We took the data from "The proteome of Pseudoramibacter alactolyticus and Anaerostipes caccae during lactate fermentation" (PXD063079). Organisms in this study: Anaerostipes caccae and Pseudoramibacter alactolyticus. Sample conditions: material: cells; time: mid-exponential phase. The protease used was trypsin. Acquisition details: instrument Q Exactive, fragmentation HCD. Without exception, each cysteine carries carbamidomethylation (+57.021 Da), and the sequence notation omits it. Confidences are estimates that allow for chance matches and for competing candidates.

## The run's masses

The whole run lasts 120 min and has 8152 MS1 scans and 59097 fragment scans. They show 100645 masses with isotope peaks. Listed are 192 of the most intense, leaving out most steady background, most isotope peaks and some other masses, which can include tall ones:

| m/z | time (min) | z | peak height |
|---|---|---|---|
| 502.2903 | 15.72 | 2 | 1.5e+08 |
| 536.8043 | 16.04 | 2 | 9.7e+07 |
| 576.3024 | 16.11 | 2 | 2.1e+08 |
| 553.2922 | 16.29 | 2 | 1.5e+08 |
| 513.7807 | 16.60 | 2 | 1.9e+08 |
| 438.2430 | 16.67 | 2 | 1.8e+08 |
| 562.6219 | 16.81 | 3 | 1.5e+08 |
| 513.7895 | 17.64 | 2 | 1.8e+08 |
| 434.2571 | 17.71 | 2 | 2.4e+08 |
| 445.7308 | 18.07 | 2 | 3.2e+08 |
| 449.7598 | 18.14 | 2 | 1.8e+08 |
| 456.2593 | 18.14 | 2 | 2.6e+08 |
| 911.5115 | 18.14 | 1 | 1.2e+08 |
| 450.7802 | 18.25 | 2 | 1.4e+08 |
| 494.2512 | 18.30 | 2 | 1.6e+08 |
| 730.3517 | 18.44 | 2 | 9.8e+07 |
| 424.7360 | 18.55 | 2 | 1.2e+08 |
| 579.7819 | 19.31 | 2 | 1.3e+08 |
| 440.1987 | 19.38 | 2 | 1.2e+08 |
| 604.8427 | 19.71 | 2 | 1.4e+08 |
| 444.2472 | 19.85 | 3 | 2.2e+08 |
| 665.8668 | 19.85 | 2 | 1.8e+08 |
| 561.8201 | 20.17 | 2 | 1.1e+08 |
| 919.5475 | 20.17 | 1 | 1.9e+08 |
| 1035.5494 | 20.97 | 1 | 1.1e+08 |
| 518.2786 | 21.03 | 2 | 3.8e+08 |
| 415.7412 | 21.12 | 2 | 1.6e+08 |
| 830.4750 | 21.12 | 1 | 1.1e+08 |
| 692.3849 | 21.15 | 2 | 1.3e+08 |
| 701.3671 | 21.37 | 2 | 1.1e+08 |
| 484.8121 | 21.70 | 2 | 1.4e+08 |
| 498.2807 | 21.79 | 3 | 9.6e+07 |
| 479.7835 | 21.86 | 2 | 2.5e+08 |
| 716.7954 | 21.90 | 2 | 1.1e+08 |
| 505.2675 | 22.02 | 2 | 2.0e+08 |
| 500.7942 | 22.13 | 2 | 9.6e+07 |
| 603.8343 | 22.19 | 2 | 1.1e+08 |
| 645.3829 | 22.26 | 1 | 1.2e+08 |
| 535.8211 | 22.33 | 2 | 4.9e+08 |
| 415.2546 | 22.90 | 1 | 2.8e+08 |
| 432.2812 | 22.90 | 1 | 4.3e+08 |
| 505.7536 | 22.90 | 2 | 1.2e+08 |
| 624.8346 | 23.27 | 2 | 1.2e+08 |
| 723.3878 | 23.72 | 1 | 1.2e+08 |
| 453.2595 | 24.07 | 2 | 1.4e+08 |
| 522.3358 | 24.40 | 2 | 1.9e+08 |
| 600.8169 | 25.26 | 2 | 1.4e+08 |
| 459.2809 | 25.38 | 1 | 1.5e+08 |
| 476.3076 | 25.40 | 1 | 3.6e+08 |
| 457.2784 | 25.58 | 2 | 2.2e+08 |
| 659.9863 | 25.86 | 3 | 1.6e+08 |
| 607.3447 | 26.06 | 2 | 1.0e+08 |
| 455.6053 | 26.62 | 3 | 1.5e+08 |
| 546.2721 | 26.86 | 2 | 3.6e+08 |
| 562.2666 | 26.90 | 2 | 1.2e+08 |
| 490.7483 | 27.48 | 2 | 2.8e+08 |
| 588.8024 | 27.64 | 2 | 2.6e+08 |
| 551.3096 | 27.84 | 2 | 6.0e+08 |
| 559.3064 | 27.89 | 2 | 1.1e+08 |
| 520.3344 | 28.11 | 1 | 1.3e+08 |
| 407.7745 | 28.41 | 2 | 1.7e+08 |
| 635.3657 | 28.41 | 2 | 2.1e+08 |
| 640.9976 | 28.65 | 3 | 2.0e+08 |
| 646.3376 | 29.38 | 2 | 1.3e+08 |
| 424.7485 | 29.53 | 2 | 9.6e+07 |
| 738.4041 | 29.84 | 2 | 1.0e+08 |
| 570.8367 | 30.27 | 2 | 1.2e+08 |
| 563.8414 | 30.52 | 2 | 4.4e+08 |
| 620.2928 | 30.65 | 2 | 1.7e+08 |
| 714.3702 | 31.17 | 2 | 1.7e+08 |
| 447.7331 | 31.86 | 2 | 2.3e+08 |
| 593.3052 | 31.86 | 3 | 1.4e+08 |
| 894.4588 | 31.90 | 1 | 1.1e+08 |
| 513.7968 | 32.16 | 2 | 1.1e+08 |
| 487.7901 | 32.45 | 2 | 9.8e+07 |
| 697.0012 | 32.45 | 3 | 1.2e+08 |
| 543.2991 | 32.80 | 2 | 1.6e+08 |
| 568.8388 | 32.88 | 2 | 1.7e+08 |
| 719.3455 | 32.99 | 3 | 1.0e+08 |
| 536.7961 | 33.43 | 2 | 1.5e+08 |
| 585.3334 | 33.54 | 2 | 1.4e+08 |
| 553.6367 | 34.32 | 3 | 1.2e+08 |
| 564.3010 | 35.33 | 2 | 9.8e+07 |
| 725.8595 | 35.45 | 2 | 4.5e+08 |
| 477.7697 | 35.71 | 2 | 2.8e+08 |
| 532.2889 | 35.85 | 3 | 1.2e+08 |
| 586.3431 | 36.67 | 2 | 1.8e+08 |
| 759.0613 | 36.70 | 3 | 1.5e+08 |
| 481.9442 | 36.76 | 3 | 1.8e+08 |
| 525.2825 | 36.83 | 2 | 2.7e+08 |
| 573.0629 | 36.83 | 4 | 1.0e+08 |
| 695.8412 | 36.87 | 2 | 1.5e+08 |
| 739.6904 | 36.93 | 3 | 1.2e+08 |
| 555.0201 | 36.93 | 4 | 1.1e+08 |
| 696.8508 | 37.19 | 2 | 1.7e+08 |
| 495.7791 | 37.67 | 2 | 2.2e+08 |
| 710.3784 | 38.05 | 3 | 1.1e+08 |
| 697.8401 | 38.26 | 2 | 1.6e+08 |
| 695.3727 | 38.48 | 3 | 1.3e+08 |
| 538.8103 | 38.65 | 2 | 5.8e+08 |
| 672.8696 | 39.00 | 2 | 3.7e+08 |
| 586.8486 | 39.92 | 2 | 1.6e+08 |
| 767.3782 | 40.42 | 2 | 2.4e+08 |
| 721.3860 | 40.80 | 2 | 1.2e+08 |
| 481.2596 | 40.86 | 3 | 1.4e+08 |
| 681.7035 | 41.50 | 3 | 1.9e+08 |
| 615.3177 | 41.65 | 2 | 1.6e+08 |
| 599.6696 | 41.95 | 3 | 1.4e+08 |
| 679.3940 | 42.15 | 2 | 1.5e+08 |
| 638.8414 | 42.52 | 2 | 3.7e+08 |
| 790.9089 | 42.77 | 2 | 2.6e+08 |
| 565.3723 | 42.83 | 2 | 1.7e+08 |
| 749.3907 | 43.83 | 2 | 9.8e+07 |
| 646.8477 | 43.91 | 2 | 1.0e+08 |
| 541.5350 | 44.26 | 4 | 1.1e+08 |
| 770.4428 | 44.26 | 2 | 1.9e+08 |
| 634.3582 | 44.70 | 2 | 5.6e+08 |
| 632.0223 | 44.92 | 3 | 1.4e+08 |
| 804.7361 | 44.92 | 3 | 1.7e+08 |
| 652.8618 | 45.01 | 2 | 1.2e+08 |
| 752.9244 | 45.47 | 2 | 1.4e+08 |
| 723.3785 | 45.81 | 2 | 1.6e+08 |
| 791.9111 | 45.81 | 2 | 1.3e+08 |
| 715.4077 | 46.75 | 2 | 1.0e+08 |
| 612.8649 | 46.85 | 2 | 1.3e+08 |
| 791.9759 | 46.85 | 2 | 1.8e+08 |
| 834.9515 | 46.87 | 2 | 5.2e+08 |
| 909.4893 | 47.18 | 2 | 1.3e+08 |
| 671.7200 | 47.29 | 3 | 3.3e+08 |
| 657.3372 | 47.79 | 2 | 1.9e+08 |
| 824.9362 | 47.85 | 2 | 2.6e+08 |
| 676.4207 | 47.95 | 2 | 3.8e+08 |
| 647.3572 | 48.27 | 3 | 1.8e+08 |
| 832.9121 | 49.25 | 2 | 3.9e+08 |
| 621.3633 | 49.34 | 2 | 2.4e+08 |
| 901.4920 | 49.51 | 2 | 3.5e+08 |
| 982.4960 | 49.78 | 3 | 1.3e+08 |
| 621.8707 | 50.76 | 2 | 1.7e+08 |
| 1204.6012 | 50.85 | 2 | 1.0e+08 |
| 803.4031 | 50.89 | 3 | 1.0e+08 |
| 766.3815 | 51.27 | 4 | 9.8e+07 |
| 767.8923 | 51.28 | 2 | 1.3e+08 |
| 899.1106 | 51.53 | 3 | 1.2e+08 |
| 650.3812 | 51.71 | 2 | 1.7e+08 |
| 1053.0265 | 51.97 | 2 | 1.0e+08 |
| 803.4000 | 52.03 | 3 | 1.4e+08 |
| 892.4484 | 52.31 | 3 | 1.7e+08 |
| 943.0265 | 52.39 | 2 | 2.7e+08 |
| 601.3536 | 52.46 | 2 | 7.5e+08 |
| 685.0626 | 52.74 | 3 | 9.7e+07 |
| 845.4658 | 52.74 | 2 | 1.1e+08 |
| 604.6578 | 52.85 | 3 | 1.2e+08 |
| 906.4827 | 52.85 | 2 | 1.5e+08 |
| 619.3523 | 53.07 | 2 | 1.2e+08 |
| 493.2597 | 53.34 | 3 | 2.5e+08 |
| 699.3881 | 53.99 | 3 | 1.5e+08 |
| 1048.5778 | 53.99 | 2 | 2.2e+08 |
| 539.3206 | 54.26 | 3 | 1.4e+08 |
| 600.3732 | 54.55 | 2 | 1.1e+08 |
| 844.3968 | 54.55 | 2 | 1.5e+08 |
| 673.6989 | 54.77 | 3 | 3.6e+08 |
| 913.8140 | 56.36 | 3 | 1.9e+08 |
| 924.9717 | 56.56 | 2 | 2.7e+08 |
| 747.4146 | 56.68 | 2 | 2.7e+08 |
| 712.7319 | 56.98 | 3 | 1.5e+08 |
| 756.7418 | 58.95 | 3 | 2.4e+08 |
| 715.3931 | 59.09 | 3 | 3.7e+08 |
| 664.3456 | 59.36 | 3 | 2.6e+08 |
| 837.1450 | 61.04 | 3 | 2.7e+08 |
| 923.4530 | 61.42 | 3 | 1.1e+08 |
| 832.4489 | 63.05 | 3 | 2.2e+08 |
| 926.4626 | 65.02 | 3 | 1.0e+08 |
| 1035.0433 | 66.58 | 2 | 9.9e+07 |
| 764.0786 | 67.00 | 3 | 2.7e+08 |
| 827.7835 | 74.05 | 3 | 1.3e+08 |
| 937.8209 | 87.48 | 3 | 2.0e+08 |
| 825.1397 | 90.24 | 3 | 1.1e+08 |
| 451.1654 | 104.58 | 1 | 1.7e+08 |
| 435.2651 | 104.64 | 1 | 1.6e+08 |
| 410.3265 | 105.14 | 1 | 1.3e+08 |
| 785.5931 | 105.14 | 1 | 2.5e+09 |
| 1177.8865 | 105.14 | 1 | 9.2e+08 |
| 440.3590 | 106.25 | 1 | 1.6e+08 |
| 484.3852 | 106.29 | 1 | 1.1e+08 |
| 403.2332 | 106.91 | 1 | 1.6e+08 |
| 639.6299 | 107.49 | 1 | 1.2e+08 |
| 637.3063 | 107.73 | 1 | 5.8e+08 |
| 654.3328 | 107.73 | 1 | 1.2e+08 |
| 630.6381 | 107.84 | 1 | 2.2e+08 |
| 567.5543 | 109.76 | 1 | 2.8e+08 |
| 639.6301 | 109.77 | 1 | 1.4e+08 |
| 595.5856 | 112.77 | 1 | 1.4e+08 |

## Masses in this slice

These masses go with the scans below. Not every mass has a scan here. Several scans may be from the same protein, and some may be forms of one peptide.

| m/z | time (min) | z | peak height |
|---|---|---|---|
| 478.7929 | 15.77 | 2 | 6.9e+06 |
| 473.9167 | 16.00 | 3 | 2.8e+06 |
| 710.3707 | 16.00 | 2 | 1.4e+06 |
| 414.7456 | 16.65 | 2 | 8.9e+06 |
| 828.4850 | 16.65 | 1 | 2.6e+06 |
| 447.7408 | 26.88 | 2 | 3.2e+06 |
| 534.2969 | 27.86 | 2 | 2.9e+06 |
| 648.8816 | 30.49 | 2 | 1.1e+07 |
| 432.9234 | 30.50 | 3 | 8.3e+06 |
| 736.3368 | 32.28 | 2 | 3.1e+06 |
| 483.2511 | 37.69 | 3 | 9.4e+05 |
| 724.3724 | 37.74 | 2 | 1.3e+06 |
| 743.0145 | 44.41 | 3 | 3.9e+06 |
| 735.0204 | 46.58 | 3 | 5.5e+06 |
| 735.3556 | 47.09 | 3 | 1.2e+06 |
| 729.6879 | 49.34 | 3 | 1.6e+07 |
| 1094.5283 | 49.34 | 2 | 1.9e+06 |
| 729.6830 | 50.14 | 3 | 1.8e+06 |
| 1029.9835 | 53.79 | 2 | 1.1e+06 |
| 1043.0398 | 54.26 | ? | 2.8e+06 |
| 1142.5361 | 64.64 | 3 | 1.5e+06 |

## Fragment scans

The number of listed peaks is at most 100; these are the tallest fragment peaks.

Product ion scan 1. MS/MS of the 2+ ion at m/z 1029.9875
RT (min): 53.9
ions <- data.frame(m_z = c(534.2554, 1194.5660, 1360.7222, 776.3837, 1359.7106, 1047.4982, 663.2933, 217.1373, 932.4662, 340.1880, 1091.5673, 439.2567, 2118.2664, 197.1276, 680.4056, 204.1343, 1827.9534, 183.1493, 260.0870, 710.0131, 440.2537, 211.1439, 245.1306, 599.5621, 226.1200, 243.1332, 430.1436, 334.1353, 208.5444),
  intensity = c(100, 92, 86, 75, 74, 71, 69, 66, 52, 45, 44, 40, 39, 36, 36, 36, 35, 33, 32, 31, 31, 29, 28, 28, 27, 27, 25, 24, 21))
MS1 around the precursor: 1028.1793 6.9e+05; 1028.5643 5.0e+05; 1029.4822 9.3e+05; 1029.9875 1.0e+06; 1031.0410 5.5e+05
Fragment ions: 204.13 y2 +GK; 534.26 y5 +TND; 663.29 y6 +E; 776.38 y7 +I; 932.47 y9 +GV; 1047.50 y10 +D; 1194.57 y11 +F; 245.13 b2 +ML; 217.14 a2; 243.13 int IE; 260.09 int SGD
Peptide call: MLSGDFNVFDGVIETNDGK selected as M+1 0.90
Source protein: Basic membrane protein (ANACAC_00400, B0MA26, Anaerostipes caccae)

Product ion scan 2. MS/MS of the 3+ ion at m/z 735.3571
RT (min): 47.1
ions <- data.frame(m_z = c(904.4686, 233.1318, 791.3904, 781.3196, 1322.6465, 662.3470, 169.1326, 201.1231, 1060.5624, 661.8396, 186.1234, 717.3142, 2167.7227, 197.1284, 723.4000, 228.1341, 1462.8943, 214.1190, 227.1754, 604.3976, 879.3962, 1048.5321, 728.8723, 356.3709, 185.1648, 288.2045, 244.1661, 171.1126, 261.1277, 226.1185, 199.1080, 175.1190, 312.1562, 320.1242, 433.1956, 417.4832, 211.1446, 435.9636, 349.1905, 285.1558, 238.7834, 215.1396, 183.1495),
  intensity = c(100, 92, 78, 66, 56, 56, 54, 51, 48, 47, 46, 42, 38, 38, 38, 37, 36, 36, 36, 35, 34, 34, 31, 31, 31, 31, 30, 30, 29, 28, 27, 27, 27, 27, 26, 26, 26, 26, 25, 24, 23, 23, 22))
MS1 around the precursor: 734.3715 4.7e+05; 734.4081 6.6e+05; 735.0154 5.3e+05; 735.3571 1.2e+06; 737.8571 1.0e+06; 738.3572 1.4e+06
Fragment ions: 662.35 y6; 791.39 y7 +E; 904.47 y8 +I; 1060.56 y10 +GV; 1322.65 y12 +FD; 661.84 y12^2; 261.13 b2 +M[Oxidation]L; 781.32 b7; 197.13 b2-CH4SO; 233.13 a2; 320.12 int GDF
Peptide call: M[Oxidation]LSGDFNVFDGVIETNDGKK selected as M+2 0.90
Source protein: Basic membrane protein (ANACAC_00400, B0MA26, Anaerostipes caccae)

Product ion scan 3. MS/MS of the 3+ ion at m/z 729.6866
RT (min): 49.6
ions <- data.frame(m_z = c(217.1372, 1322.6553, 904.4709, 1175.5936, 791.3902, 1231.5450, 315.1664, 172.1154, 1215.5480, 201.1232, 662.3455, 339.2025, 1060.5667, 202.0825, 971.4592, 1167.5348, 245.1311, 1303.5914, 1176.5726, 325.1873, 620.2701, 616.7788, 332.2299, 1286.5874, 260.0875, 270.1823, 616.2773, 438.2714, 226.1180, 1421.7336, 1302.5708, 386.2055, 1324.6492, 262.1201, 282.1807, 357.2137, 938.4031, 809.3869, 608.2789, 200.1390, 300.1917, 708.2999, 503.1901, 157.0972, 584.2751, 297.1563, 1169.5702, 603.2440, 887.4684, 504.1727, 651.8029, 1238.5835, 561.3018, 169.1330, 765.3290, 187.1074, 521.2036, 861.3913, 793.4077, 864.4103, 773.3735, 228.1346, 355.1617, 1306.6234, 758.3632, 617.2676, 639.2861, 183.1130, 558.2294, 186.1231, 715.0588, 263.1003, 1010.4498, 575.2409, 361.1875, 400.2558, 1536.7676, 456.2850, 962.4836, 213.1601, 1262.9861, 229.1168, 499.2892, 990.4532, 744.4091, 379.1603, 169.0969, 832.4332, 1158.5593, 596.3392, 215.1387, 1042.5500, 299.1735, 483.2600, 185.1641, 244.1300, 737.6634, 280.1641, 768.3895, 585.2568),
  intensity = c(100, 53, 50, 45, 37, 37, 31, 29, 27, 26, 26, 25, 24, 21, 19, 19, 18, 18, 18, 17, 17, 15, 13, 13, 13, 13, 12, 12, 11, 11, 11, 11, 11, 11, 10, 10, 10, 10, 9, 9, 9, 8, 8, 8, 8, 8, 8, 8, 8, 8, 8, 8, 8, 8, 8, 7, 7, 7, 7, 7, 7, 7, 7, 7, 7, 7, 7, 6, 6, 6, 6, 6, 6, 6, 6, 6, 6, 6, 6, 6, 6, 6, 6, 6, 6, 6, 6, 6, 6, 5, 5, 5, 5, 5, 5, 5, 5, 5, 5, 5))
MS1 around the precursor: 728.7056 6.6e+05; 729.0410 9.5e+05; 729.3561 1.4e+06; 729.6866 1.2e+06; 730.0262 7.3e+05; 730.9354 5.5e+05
Fragment ions: 332.23 y3 +GKK; 561.30 y5 +ND; 662.35 y6 +T; 791.39 y7 +E; 904.47 y8 +I; 1060.57 y10 +GV; 1175.59 y11 +D; 1322.66 y12 +F; 1421.73 y13 +V; 768.39 y14^2 +N; 971.46 y18^2; 245.13 b2 +ML; 765.33 b7; 773.37 y7-H2O; 1042.55 y10-H2O; 1158.56 y11-NH3; 217.14 a2; 260.09 int SGD; 270.18 int GVI; 361.19 int FNV
Peptide call: MLSGDFNVFDGVIETNDGKK selected as M+1 0.99
Source protein: Basic membrane protein (ANACAC_00400, B0MA26, Anaerostipes caccae)

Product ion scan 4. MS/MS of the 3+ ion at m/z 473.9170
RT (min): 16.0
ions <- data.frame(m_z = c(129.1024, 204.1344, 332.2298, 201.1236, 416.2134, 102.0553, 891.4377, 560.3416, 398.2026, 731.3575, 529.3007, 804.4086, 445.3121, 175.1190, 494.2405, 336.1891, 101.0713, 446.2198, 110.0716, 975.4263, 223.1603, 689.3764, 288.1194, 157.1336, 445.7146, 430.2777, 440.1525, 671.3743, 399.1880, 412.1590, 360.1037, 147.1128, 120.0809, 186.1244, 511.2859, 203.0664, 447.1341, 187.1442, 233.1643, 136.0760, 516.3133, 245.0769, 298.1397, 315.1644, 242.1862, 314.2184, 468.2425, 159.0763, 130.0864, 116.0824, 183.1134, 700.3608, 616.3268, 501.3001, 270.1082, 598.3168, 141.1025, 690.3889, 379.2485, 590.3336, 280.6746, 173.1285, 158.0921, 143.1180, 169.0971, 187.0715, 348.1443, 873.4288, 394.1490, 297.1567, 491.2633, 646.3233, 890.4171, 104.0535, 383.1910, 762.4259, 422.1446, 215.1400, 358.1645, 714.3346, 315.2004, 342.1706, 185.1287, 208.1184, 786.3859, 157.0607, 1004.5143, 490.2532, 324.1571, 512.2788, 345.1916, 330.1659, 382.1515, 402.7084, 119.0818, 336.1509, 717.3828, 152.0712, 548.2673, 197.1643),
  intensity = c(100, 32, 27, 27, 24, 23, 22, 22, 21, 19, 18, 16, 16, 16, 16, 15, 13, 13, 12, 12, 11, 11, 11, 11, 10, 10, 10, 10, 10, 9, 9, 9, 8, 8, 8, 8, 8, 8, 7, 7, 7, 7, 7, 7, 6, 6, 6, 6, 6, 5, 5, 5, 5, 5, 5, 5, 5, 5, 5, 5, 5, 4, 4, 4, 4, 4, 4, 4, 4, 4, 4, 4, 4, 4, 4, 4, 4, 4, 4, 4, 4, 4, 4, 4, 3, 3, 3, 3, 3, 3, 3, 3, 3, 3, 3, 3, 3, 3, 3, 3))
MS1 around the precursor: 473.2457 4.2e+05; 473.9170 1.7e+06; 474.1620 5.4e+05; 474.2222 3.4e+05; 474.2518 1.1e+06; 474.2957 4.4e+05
Fragment ions: 147.11 y1 +K; 204.13 y2 +G; 332.23 y3 +K; 445.31 y4 +I; 223.16 y4^2; 560.34 y5 +D; 280.67 y5^2; 689.38 y6 +E; 345.19 y6^2; 804.41 y7 +D; 402.71 y7^2; 891.44 y8 +S; 446.22 y8^2; 1004.51 y9 +L; 646.32 y12^2 +GET; 186.12 b2 +KG; 315.16 b3 +E; 416.21 b4 +T; 529.30 b5 +L; 616.33 b6 +S; 731.36 b7 +D; 975.43 b9 +ED; 129.10 y1-H2O; 130.09 y1-NH3; 314.22 y3-H2O; 315.20 y3-NH3; 671.37 y6-H2O; 336.19 y6-H2O^2; 786.39 y7-H2O; 873.43 y8-H2O; 169.10 b2-NH3; 297.16 b3-H2O; 298.14 b3-NH3; 398.20 b4-H2O; 399.19 b4-NH3; 511.29 b5-H2O; 512.28 b5-NH3; 598.32 b6-H2O; 714.33 b7-NH3; 501.30 a5; 468.24 precursor-NH3^3; 159.08 int GE-CO; 173.13 int LS-CO; 183.11 int LS-H2O; 187.07 int GE; 187.14 int TL-CO; 201.12 int LS; 203.07 int SD; 215.14 int TL; 242.19 int IK; 245.08 int DE; 270.11 int GET-H2O; 288.12 int GET; 360.10 int DED; 447.13 int SDED; 102.06 E immonium
Peptide call: KGETLSDEDIKGK 0.99
Source protein: Basic membrane protein (ANACAC_00400, B0MA26, Anaerostipes caccae)

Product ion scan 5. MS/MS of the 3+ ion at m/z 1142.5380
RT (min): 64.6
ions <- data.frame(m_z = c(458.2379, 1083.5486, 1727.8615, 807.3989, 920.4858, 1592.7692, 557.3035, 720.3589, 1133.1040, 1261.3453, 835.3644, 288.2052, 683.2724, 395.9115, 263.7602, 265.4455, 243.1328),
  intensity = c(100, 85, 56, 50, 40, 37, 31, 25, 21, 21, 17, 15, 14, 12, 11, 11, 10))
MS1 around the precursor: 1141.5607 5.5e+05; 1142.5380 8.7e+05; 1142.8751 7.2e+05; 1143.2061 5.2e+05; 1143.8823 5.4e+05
Fragment ions: 458.24 y4; 557.30 y5 +V; 720.36 y6 +Y; 807.40 y7 +S; 920.49 y8 +I; 1083.55 y9 +Y; 1727.86 y15
Peptide call: FNAPEFTSLCPM[Oxidation]TGQPDFATIYISYVPGER selected as M+1 0.45; or FNAP[Oxidation]EFTSLCPMTGQPDFATIYISYVPGER selected as M+1 0.05; or FNAPEFTSLCP[Oxidation]MTGQPDFATIYISYVPGER selected as M+1 0.05
Source protein: NADPH-dependent 7-cyano-7-deazaguanine reductase (queF, B0MAR7, Anaerostipes caccae), if the peptide is right

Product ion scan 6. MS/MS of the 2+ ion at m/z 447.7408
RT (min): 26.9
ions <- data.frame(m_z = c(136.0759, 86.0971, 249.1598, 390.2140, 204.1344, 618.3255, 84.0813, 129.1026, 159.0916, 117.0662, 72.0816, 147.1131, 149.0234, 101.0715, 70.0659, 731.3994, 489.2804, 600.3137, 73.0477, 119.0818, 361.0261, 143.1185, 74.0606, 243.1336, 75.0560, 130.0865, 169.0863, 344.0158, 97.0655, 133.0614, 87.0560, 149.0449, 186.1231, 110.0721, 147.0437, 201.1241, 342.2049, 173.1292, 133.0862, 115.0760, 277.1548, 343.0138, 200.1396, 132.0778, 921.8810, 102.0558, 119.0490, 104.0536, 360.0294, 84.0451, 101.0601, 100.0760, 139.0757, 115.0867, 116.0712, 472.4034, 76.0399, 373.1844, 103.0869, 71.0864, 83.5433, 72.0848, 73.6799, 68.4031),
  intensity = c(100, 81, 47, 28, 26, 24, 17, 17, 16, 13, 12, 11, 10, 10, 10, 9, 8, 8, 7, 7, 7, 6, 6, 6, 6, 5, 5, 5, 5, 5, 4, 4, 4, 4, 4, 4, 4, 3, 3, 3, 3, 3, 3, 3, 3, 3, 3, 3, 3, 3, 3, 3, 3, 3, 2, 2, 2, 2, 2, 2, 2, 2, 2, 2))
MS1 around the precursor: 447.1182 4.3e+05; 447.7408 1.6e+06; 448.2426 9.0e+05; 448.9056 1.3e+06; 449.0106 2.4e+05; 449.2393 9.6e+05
Fragment ions: 147.11 y1 +K; 204.13 y2 +G; 390.21 y3 +W; 489.28 y4 +V; 618.33 y5 +E; 277.15 b2 +YI; 129.10 y1-H2O; 130.09 y1-NH3; 186.12 y2-H2O; 373.18 y3-NH3; 600.31 y5-H2O; 249.16 a2; 243.13 int IE; 342.20 int IEV; 72.08 V immonium; 84.05 E-H2O immonium; 84.08 K-NH3 immonium; 86.10 L/I immonium; 102.06 E immonium; 136.08 Y immonium; 159.09 W immonium
Peptide call: YIEVWGK 0.99
Source protein: NADPH-dependent 7-cyano-7-deazaguanine reductase (queF, B0MAR7, Anaerostipes caccae)

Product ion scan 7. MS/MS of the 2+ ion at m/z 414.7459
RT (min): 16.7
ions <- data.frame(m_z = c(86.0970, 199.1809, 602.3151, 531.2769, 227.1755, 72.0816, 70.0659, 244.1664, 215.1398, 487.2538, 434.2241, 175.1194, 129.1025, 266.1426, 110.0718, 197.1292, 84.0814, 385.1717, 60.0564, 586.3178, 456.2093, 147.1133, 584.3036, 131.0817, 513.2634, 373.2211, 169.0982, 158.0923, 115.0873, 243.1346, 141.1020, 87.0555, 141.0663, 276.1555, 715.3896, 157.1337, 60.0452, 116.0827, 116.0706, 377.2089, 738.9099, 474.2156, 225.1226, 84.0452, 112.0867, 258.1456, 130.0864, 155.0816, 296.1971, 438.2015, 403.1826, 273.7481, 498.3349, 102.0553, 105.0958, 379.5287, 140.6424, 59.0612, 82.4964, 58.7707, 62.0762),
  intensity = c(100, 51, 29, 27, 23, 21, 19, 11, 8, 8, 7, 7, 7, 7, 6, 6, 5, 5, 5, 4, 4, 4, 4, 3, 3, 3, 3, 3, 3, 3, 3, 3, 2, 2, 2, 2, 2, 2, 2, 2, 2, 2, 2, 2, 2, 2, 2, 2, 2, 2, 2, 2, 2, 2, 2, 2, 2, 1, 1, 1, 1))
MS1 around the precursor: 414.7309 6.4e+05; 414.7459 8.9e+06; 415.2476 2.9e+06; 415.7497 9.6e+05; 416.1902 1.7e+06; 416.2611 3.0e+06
Fragment ions: 147.11 y1 +K; 276.16 y2 +E; 434.22 y4 +GT; 531.28 y5 +P; 266.14 y5^2; 602.32 y6 +A; 227.18 b2 +LI; 129.10 y1-H2O; 130.09 y1-NH3; 258.15 y2-H2O; 513.26 y5-H2O; 584.30 y6-H2O; 199.18 a2; 141.10 int AP-CO; 155.08 int PG; 169.10 int AP; 385.17 int PGTE; 70.07 P immonium; 84.05 E-H2O immonium; 84.08 K-NH3 immonium; 86.10 L/I immonium; 102.06 E immonium
Peptide call: LIAPGTEK 0.99
Source protein: Basic membrane protein (ANACAC_00400, B0MA26, Anaerostipes caccae)

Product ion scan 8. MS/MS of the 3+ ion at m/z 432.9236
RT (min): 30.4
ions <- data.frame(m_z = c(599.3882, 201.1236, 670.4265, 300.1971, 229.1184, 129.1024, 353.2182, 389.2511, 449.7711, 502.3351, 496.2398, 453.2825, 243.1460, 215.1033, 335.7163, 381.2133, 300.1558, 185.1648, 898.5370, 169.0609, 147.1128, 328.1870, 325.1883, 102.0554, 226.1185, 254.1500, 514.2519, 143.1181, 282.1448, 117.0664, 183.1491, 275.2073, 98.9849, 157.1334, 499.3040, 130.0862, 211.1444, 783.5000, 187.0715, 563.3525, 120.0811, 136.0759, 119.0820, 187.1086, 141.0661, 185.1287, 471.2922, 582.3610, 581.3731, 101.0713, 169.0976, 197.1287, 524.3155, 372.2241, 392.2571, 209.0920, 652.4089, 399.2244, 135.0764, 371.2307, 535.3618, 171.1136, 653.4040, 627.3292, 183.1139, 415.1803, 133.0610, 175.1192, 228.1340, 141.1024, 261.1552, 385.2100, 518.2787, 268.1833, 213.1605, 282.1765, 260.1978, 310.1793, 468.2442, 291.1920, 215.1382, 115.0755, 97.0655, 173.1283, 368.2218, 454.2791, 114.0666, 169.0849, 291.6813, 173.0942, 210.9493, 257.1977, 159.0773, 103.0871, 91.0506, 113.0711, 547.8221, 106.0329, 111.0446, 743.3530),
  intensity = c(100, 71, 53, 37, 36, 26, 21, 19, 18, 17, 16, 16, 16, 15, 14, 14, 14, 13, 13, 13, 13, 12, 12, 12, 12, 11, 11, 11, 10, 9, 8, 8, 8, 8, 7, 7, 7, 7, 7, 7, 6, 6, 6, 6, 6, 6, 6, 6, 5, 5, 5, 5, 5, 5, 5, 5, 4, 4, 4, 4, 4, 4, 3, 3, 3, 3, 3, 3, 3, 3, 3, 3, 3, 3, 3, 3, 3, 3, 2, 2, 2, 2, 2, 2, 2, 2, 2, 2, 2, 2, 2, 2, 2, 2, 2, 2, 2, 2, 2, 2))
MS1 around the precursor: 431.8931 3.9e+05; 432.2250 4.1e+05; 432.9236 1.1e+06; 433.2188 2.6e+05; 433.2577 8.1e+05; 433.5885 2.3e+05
Fragment ions: 147.11 y1 +K; 275.21 y2 +K; 389.25 y3 +N; 502.34 y4 +L; 599.39 y5 +P; 300.20 y5^2; 670.43 y6 +A; 335.72 y6^2; 392.26 y7^2 +I; 898.54 y8 +D; 449.77 y8^2; 499.30 y9^2 +V; 187.07 b2 +EG; 300.16 b3 +L; 399.22 b4 +V; 514.25 b5 +D; 627.33 b6 +I; 129.10 y1-H2O; 130.09 y1-NH3; 257.20 y2-H2O; 372.22 y3-NH3; 582.36 y5-NH3; 291.68 y5-NH3^2; 653.40 y6-NH3; 169.06 b2-H2O; 282.14 b3-H2O; 381.21 b4-H2O; 496.24 b5-H2O; 102.06 a1; 159.08 a2; 371.23 a4; 141.10 int AP-CO; 143.12 int GL-CO; 157.13 int IA-CO; 169.10 int AP; 171.11 int GL; 183.15 int PL-CO; 185.13 int IA; 185.16 int LV-CO; 187.11 int VD-CO; 201.12 int DI-CO; 211.14 int PL; 213.16 int LV; 215.10 int VD; 228.13 int LN; 229.12 int DI; 243.15 int NK; 325.19 int PLN; 328.19 int LVD; 385.21 int GLVD; 453.28 int PLNK
Peptide call: EGLVDIAPLNKK 0.99
Source protein: Basic membrane protein (ANACAC_00400, B0MA26, Anaerostipes caccae)

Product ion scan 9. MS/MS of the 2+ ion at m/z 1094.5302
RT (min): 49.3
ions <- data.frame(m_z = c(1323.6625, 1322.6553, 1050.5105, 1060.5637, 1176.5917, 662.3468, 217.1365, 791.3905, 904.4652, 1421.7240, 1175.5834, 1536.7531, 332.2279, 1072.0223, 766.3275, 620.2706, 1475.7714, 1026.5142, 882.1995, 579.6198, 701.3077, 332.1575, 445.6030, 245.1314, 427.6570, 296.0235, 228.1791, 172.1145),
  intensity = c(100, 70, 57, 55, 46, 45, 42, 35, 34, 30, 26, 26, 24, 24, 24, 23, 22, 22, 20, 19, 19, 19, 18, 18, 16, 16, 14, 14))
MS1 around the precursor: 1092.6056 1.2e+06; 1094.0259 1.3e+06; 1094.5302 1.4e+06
Fragment ions: 332.23 y3 +GKK; 662.35 y6 +TND; 791.39 y7 +E; 904.47 y8 +I; 1060.56 y10 +GV; 1175.58 y11 +D; 1322.66 y12 +F; 1421.72 y13 +V; 245.13 b2 +ML; 332.16 b3 +S; 217.14 a2; 1176.59 y11+i; 1323.66 y12+i
Peptide call: MLSGDFNVFDGVIETNDGKK selected as M+2 0.90; or MLSGDFN[Deamidated]VFDGVIETNDGKK selected as M+1 0.10
Source protein: Basic membrane protein (ANACAC_00400, B0MA26, Anaerostipes caccae)

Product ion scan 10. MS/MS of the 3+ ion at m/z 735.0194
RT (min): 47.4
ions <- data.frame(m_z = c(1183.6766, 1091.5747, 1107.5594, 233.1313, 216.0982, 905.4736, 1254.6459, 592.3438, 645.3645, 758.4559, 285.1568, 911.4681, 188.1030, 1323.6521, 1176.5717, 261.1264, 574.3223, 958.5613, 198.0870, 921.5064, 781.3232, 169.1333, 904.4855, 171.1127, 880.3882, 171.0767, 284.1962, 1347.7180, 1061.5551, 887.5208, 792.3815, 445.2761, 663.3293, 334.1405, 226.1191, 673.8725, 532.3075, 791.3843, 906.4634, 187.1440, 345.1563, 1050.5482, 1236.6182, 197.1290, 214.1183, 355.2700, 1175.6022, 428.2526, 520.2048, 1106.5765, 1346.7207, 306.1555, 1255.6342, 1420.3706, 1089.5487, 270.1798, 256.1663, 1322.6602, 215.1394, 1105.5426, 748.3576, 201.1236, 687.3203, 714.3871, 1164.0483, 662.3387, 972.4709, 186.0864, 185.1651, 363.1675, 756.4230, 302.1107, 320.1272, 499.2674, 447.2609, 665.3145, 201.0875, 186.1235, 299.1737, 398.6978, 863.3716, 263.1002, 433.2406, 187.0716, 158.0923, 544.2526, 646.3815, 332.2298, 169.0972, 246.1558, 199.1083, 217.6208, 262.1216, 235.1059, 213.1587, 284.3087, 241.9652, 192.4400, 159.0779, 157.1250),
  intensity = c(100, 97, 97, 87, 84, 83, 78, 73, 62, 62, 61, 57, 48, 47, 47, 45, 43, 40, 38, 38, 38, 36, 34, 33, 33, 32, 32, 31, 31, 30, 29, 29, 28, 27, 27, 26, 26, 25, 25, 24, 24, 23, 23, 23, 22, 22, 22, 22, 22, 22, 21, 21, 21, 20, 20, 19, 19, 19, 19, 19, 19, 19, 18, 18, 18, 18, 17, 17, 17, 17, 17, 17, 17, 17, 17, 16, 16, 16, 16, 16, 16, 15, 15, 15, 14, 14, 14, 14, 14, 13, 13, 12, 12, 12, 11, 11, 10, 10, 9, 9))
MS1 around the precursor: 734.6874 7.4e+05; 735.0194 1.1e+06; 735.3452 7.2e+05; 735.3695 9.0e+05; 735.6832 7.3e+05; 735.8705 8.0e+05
Fragment ions: 332.23 y3 +GKK; 447.26 y4 +D; 663.33 y6 +TN[Deamidated]; 792.38 y7 +E; 905.47 y8 +I; 1061.56 y10 +GV; 1176.57 y11 +D; 1323.65 y12 +F; 261.13 b2 +M[Oxidation]L; 520.20 b5 +SGD; 781.32 b7 +FN; 880.39 b8 +V; 197.13 b2-CH4SO; 863.37 b8-NH3; 233.13 a2
Peptide call: M[Oxidation]LSGDFNVFDGVIETN[Deamidated]DGKK 0.85
Source protein: Basic membrane protein (ANACAC_00400, B0MA26, Anaerostipes caccae)

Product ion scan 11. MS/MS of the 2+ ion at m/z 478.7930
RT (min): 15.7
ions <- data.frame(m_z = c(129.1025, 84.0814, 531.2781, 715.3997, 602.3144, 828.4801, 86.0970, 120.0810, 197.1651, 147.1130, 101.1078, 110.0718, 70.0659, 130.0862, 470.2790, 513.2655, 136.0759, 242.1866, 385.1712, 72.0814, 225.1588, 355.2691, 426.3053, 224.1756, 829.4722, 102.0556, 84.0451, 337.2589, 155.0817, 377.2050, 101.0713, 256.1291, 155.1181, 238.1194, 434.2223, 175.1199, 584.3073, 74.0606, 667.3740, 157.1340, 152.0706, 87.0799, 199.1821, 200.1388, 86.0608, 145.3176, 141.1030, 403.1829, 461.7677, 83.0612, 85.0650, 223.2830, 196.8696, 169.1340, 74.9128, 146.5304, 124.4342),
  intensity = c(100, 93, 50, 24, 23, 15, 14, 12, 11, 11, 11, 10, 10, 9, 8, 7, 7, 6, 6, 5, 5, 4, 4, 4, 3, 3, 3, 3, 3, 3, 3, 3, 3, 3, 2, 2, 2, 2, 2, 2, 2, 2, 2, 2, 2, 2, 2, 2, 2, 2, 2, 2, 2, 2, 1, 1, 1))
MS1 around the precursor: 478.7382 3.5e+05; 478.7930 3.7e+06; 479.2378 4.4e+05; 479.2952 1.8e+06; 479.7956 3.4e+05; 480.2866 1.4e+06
Compared with scan 7, the neutral mass is about 128.09 Da heavier. The peaks in common include that scan's y1, y4, y5 and y6. Moved by the same mass: that scan's b2 to 355.27 (b3 here).
Fragment ions: 147.11 y1 +K; 377.21 y3 +TE; 434.22 y4 +G; 531.28 y5 +P; 602.31 y6 +A; 715.40 y7 +I; 828.48 y8 +L; 242.19 b2 +KL; 355.27 b3 +I; 426.31 b4 +A; 129.10 y1-H2O; 130.09 y1-NH3; 513.27 y5-H2O; 584.31 y6-H2O; 224.18 b2-H2O; 225.16 b2-NH3; 337.26 b3-H2O; 101.11 a1; 470.28 precursor-NH3^2; 155.08 int PG; 238.12 int PGT-H2O; 256.13 int PGT; 385.17 int PGTE; 70.07 P immonium; 74.06 T immonium; 84.05 E-H2O immonium; 84.08 K-NH3 immonium; 86.10 L/I immonium; 102.06 E immonium
Peptide call: KLIAPGTEK 0.99
Source protein: Basic membrane protein (ANACAC_00400, B0MA26, Anaerostipes caccae)

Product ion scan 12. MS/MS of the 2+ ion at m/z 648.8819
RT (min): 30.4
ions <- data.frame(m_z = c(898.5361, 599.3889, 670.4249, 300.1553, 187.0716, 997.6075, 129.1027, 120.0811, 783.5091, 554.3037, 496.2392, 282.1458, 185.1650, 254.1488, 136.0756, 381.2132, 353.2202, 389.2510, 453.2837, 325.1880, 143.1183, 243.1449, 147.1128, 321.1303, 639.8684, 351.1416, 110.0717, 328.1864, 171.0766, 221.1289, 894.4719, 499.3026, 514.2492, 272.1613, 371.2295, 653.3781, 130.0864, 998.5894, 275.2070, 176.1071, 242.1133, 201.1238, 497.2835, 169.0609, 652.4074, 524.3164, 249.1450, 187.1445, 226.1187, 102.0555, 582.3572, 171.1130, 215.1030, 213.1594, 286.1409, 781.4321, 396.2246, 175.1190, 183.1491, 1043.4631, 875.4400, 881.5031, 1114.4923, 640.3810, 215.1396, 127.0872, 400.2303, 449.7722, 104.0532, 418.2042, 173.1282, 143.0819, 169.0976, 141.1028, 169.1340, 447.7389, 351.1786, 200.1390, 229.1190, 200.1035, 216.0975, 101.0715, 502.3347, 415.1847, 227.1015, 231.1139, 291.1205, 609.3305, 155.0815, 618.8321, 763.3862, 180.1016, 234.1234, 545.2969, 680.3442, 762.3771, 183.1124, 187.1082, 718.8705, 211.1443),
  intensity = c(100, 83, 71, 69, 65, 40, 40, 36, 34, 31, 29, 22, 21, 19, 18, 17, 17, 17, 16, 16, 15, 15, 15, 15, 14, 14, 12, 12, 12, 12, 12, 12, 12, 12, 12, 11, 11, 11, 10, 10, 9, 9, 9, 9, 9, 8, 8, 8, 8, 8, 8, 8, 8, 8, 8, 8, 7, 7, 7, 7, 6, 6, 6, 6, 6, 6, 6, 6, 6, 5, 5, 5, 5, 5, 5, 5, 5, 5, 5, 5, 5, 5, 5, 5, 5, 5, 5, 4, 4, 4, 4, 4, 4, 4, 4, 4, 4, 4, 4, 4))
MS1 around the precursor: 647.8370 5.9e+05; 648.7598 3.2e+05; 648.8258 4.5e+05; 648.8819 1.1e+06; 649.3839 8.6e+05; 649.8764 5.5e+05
The same neutral mass as scan 8, at another charge and at about the same time. Shared peaks include that scan's y2, y3, y4, y5, y6, y8, y8^2 and y9^2.
Fragment ions: 147.11 y1 +K; 275.21 y2 +K; 389.25 y3 +N; 502.33 y4 +L; 599.39 y5 +P; 670.42 y6 +A; 783.51 y7 +I; 898.54 y8 +D; 449.77 y8^2; 997.61 y9 +V; 499.30 y9^2; 187.07 b2 +EG; 300.16 b3 +L; 514.25 b5 +VD; 129.10 y1-H2O; 130.09 y1-NH3; 582.36 y5-NH3; 881.50 y8-NH3; 169.06 b2-H2O; 282.15 b3-H2O; 381.21 b4-H2O; 496.24 b5-H2O; 609.33 b6-H2O; 102.06 a1; 272.16 a3; 639.87 precursor-H2O^2; 141.10 int AP-CO; 143.12 int GL-CO; 169.10 int AP; 171.11 int GL; 183.15 int PL-CO; 185.17 int LV-CO; 187.11 int VD-CO; 201.12 int DI-CO; 211.14 int PL; 213.16 int LV; 215.10 int VD; 229.12 int DI; 243.14 int NK; 325.19 int PLN; 328.19 int LVD; 396.22 int APLN; 453.28 int PLNK
Peptide call: EGLVDIAPLNKK 0.99
Source protein: Basic membrane protein (ANACAC_00400, B0MA26, Anaerostipes caccae)

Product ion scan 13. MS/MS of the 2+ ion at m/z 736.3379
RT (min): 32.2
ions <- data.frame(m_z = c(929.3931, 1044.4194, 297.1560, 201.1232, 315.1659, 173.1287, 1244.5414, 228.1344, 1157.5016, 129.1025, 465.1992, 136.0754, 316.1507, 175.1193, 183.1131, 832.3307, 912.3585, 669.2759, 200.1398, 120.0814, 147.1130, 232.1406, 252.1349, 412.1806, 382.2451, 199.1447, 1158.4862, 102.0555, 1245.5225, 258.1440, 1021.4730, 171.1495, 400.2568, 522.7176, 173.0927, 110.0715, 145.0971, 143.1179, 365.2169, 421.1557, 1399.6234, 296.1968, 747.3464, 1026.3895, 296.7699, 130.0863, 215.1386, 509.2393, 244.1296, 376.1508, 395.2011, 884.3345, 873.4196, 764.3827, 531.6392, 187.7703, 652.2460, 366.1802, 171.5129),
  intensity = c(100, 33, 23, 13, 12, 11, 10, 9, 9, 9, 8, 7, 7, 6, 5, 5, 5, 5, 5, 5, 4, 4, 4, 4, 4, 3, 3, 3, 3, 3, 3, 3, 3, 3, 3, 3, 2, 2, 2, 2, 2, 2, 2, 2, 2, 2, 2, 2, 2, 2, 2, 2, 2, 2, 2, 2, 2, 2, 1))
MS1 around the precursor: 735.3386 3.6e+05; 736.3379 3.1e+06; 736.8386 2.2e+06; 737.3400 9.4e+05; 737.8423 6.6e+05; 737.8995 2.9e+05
Fragment ions: 175.12 y1 +R; 232.14 y2 +G; 395.20 y3 +Y; 509.24 y4 +N; 669.28 y5 +C; 832.33 y6 +Y; 929.39 y7 +P; 465.20 y7^2; 1044.42 y8 +D; 522.72 y8^2; 1157.50 y9 +I; 1244.54 y10 +S; 228.13 b3 +GGI; 315.17 b4 +S; 652.25 y5-NH3; 912.36 y7-NH3; 297.16 b4-H2O; 200.14 a3; 173.13 int IS-CO; 183.11 int IS-H2O; 201.12 int IS; 258.14 int GIS; 316.15 int SID; 376.15 int DPY; 421.16 int PYC; 136.08 Y immonium
Peptide call: GGISIDPYCNYGR 0.99
Source protein: NADPH-dependent 7-cyano-7-deazaguanine reductase (queF, B0MAR7, Anaerostipes caccae)

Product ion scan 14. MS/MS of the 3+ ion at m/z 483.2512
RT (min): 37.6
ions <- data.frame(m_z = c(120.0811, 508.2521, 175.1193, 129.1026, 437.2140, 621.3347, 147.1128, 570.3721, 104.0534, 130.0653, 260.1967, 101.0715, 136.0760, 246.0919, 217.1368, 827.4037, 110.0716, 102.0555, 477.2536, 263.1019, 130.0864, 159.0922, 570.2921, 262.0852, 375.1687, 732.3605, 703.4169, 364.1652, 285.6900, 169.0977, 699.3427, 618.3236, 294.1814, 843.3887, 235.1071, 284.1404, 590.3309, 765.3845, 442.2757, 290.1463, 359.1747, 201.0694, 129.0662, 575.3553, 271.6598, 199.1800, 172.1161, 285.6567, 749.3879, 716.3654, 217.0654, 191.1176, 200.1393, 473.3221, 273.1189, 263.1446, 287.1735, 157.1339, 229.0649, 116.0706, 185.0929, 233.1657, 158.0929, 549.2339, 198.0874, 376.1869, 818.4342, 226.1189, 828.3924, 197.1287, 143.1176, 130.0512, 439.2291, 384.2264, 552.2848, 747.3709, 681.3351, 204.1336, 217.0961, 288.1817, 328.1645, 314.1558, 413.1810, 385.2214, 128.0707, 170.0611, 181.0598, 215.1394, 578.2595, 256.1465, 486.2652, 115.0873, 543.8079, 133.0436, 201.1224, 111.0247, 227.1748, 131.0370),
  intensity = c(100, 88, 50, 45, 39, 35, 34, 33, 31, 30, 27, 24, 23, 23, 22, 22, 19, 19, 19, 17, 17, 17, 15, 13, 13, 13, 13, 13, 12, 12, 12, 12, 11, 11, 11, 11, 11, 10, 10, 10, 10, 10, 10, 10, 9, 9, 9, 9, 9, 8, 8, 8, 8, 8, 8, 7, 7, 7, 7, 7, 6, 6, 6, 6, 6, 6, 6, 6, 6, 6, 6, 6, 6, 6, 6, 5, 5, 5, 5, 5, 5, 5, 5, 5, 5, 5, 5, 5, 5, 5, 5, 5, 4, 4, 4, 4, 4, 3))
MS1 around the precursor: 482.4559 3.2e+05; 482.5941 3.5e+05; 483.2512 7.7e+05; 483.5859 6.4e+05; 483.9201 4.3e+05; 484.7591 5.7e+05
Fragment ions: 175.12 y1 +R; 290.15 y2 +D; 437.21 y3 +F; 508.25 y4 +A; 621.33 y5 +I; 749.39 y6 +Q; 287.17 b3 +KGT; 384.23 b4 +P; 570.29 b5 +W; 285.66 b5^2; 699.34 b6 +E; 827.40 b7 +Q; 158.09 y1-NH3; 273.12 y2-NH3; 732.36 y6-NH3; 169.10 b2-NH3; 552.28 b5-H2O; 681.34 b6-H2O; 477.25 precursor-H2O^3; 413.18 int PWE; 101.07 Q immonium; 102.06 E immonium; 120.08 F immonium; 159.09 W immonium
Peptide call: KGTPWEQIAFDR 0.99
Source protein: NADPH-dependent 7-cyano-7-deazaguanine reductase (queF, B0MAR7, Anaerostipes caccae)

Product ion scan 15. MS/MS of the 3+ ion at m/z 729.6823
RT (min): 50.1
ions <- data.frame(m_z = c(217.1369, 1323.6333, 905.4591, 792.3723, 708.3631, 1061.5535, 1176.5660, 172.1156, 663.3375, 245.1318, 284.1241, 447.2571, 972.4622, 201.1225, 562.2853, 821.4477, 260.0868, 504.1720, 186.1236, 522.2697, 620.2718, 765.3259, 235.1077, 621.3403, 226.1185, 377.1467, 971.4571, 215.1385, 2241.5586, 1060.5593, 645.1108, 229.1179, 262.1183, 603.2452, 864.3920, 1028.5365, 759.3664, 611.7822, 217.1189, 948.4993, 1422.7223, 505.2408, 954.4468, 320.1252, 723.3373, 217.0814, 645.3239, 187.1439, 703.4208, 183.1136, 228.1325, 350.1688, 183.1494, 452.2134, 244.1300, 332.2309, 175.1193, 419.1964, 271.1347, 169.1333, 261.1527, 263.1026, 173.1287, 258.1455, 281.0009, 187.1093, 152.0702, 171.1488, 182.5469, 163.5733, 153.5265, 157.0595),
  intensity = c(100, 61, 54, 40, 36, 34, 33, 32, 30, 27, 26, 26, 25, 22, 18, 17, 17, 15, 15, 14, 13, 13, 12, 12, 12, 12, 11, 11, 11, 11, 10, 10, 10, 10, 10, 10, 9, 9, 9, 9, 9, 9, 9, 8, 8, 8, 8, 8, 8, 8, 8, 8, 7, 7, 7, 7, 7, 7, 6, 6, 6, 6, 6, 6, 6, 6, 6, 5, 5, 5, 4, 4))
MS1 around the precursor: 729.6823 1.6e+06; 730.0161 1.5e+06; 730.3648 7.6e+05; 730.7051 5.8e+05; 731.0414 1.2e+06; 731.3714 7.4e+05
Relative to scan 10, this peptide measures about 16.01 Da lighter. The peaks in common include that scan's y3, y4, y6, y7, y8, y10, y11 and y12. Shifted by that mass: scan 10's b7 to 765.33, b8 to 864.39.
Fragment ions: 332.23 y3 +GKK; 447.26 y4 +D; 562.29 y5 +N[Deamidated]; 663.34 y6 +T; 792.37 y7 +E; 905.46 y8 +I; 1061.55 y10 +GV; 1176.57 y11 +D; 1323.63 y12 +F; 1422.72 y13 +V; 245.13 b2 +ML; 765.33 b7; 864.39 b8 +V; 645.32 y6-H2O; 522.27 y10-H2O^2; 217.14 a2; 173.13 int LS-CO; 183.11 int LS-H2O; 186.12 int GK; 201.12 int LS; 217.08 int TN[Deamidated]; 235.11 int DF-CO; 258.15 int LSG; 260.09 int SGD; 262.12 int FN; 263.10 int DF; 320.13 int GDF; 377.15 int DFN; 419.20 int VFDG
Peptide call: MLSGDFNVFDGVIETN[Deamidated]DGKK 0.98
Source protein: Basic membrane protein (ANACAC_00400, B0MA26, Anaerostipes caccae)

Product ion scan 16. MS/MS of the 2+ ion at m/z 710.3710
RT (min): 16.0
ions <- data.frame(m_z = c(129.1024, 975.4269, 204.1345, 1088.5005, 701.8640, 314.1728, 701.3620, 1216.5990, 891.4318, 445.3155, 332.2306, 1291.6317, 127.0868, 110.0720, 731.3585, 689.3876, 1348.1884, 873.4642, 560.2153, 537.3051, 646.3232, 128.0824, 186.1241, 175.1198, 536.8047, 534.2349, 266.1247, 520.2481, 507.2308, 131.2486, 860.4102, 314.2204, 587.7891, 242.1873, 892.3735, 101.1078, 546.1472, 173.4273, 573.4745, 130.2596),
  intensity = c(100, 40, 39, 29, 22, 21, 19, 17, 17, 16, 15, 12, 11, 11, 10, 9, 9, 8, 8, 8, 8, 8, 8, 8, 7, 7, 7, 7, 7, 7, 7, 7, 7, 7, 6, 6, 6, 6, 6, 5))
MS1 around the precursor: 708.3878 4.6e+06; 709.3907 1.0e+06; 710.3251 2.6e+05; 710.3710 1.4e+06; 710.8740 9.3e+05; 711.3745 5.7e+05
Same neutral mass as scan 4, at another charge and at about the same time. The peaks in common include scan 4's b7, b9, y2, y3, y4, y6, y8 and y12^2.
Fragment ions: 204.13 y2 +GK; 332.23 y3 +K; 445.32 y4 +I; 689.39 y6 +ED; 891.43 y8 +SD; 1291.63 y12; 646.32 y12^2; 186.12 b2 +KG; 731.36 b7; 860.41 b8 +E; 975.43 b9 +D; 1088.50 b10 +I; 1216.60 b11 +K; 129.10 y1-H2O; 314.22 y3-H2O; 101.11 a1; 701.36 precursor-H2O^2; 701.86 precursor-NH3^2; 242.19 int IK
Peptide call: KGETLSDEDIKGK 0.99
Source protein: Basic membrane protein (ANACAC_00400, B0MA26, Anaerostipes caccae)

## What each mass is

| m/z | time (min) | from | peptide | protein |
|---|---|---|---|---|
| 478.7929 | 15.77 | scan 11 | KLIAPGTEK | Basic membrane protein (B0MA26) |
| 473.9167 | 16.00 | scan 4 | KGETLSDEDIKGK | Basic membrane protein (B0MA26) |
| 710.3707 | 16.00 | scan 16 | KGETLSDEDIKGK | Basic membrane protein (B0MA26) |
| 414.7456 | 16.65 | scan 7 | LIAPGTEK | Basic membrane protein (B0MA26) |
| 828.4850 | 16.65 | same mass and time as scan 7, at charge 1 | LIAPGTEK | Basic membrane protein (B0MA26) |
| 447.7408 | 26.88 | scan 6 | YIEVWGK | queF |
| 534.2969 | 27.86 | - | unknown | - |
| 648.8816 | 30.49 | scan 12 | EGLVDIAPLNKK | Basic membrane protein (B0MA26) |
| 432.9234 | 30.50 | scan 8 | EGLVDIAPLNKK | Basic membrane protein (B0MA26) |
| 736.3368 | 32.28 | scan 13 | GGISIDPYCNYGR | queF |
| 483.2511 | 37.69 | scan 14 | KGTPWEQIAFDR | queF |
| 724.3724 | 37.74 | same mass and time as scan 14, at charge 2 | KGTPWEQIAFDR | queF |
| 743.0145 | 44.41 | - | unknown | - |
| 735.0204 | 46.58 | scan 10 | M[Oxidation]LSGDFNVFDGVIETN[Deamidated]DGKK | Basic membrane protein (B0MA26) |
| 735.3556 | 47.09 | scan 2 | M[Oxidation]LSGDFNVFDGVIETNDGKK selected as M+2 | Basic membrane protein (B0MA26) |
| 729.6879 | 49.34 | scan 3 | MLSGDFNVFDGVIETNDGKK selected as M+1 | Basic membrane protein (B0MA26) |
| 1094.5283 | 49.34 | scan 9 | MLSGDFNVFDGVIETNDGKK selected as M+2 | Basic membrane protein (B0MA26) |
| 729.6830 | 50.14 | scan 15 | MLSGDFNVFDGVIETN[Deamidated]DGKK | Basic membrane protein (B0MA26) |
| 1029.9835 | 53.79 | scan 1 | MLSGDFNVFDGVIETNDGK selected as M+1 | Basic membrane protein (B0MA26) |
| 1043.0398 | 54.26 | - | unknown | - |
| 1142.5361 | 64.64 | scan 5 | FNAPEFTSLCPM[Oxidation]TGQPDFATIYISYVPGER selected as M+1 (only a guess) | queF, if the peptide is right |

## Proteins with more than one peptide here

- Scans 1, 2, 3, 4, 7, 8, 9, 10, 11, 12, 15 and 16: 6 peptides of Basic membrane protein (ANACAC_00400, B0MA26, Anaerostipes caccae). These scans cover residues 346-365, 374-393 and 397-409 of its 420 residues.
- Scans 6, 13 and 14: 3 peptides of NADPH-dependent 7-cyano-7-deazaguanine reductase (queF, B0MAR7, Anaerostipes caccae). These scans cover residues 116-122 and 127-151 of its 165 residues. Scan 5 may belong here too.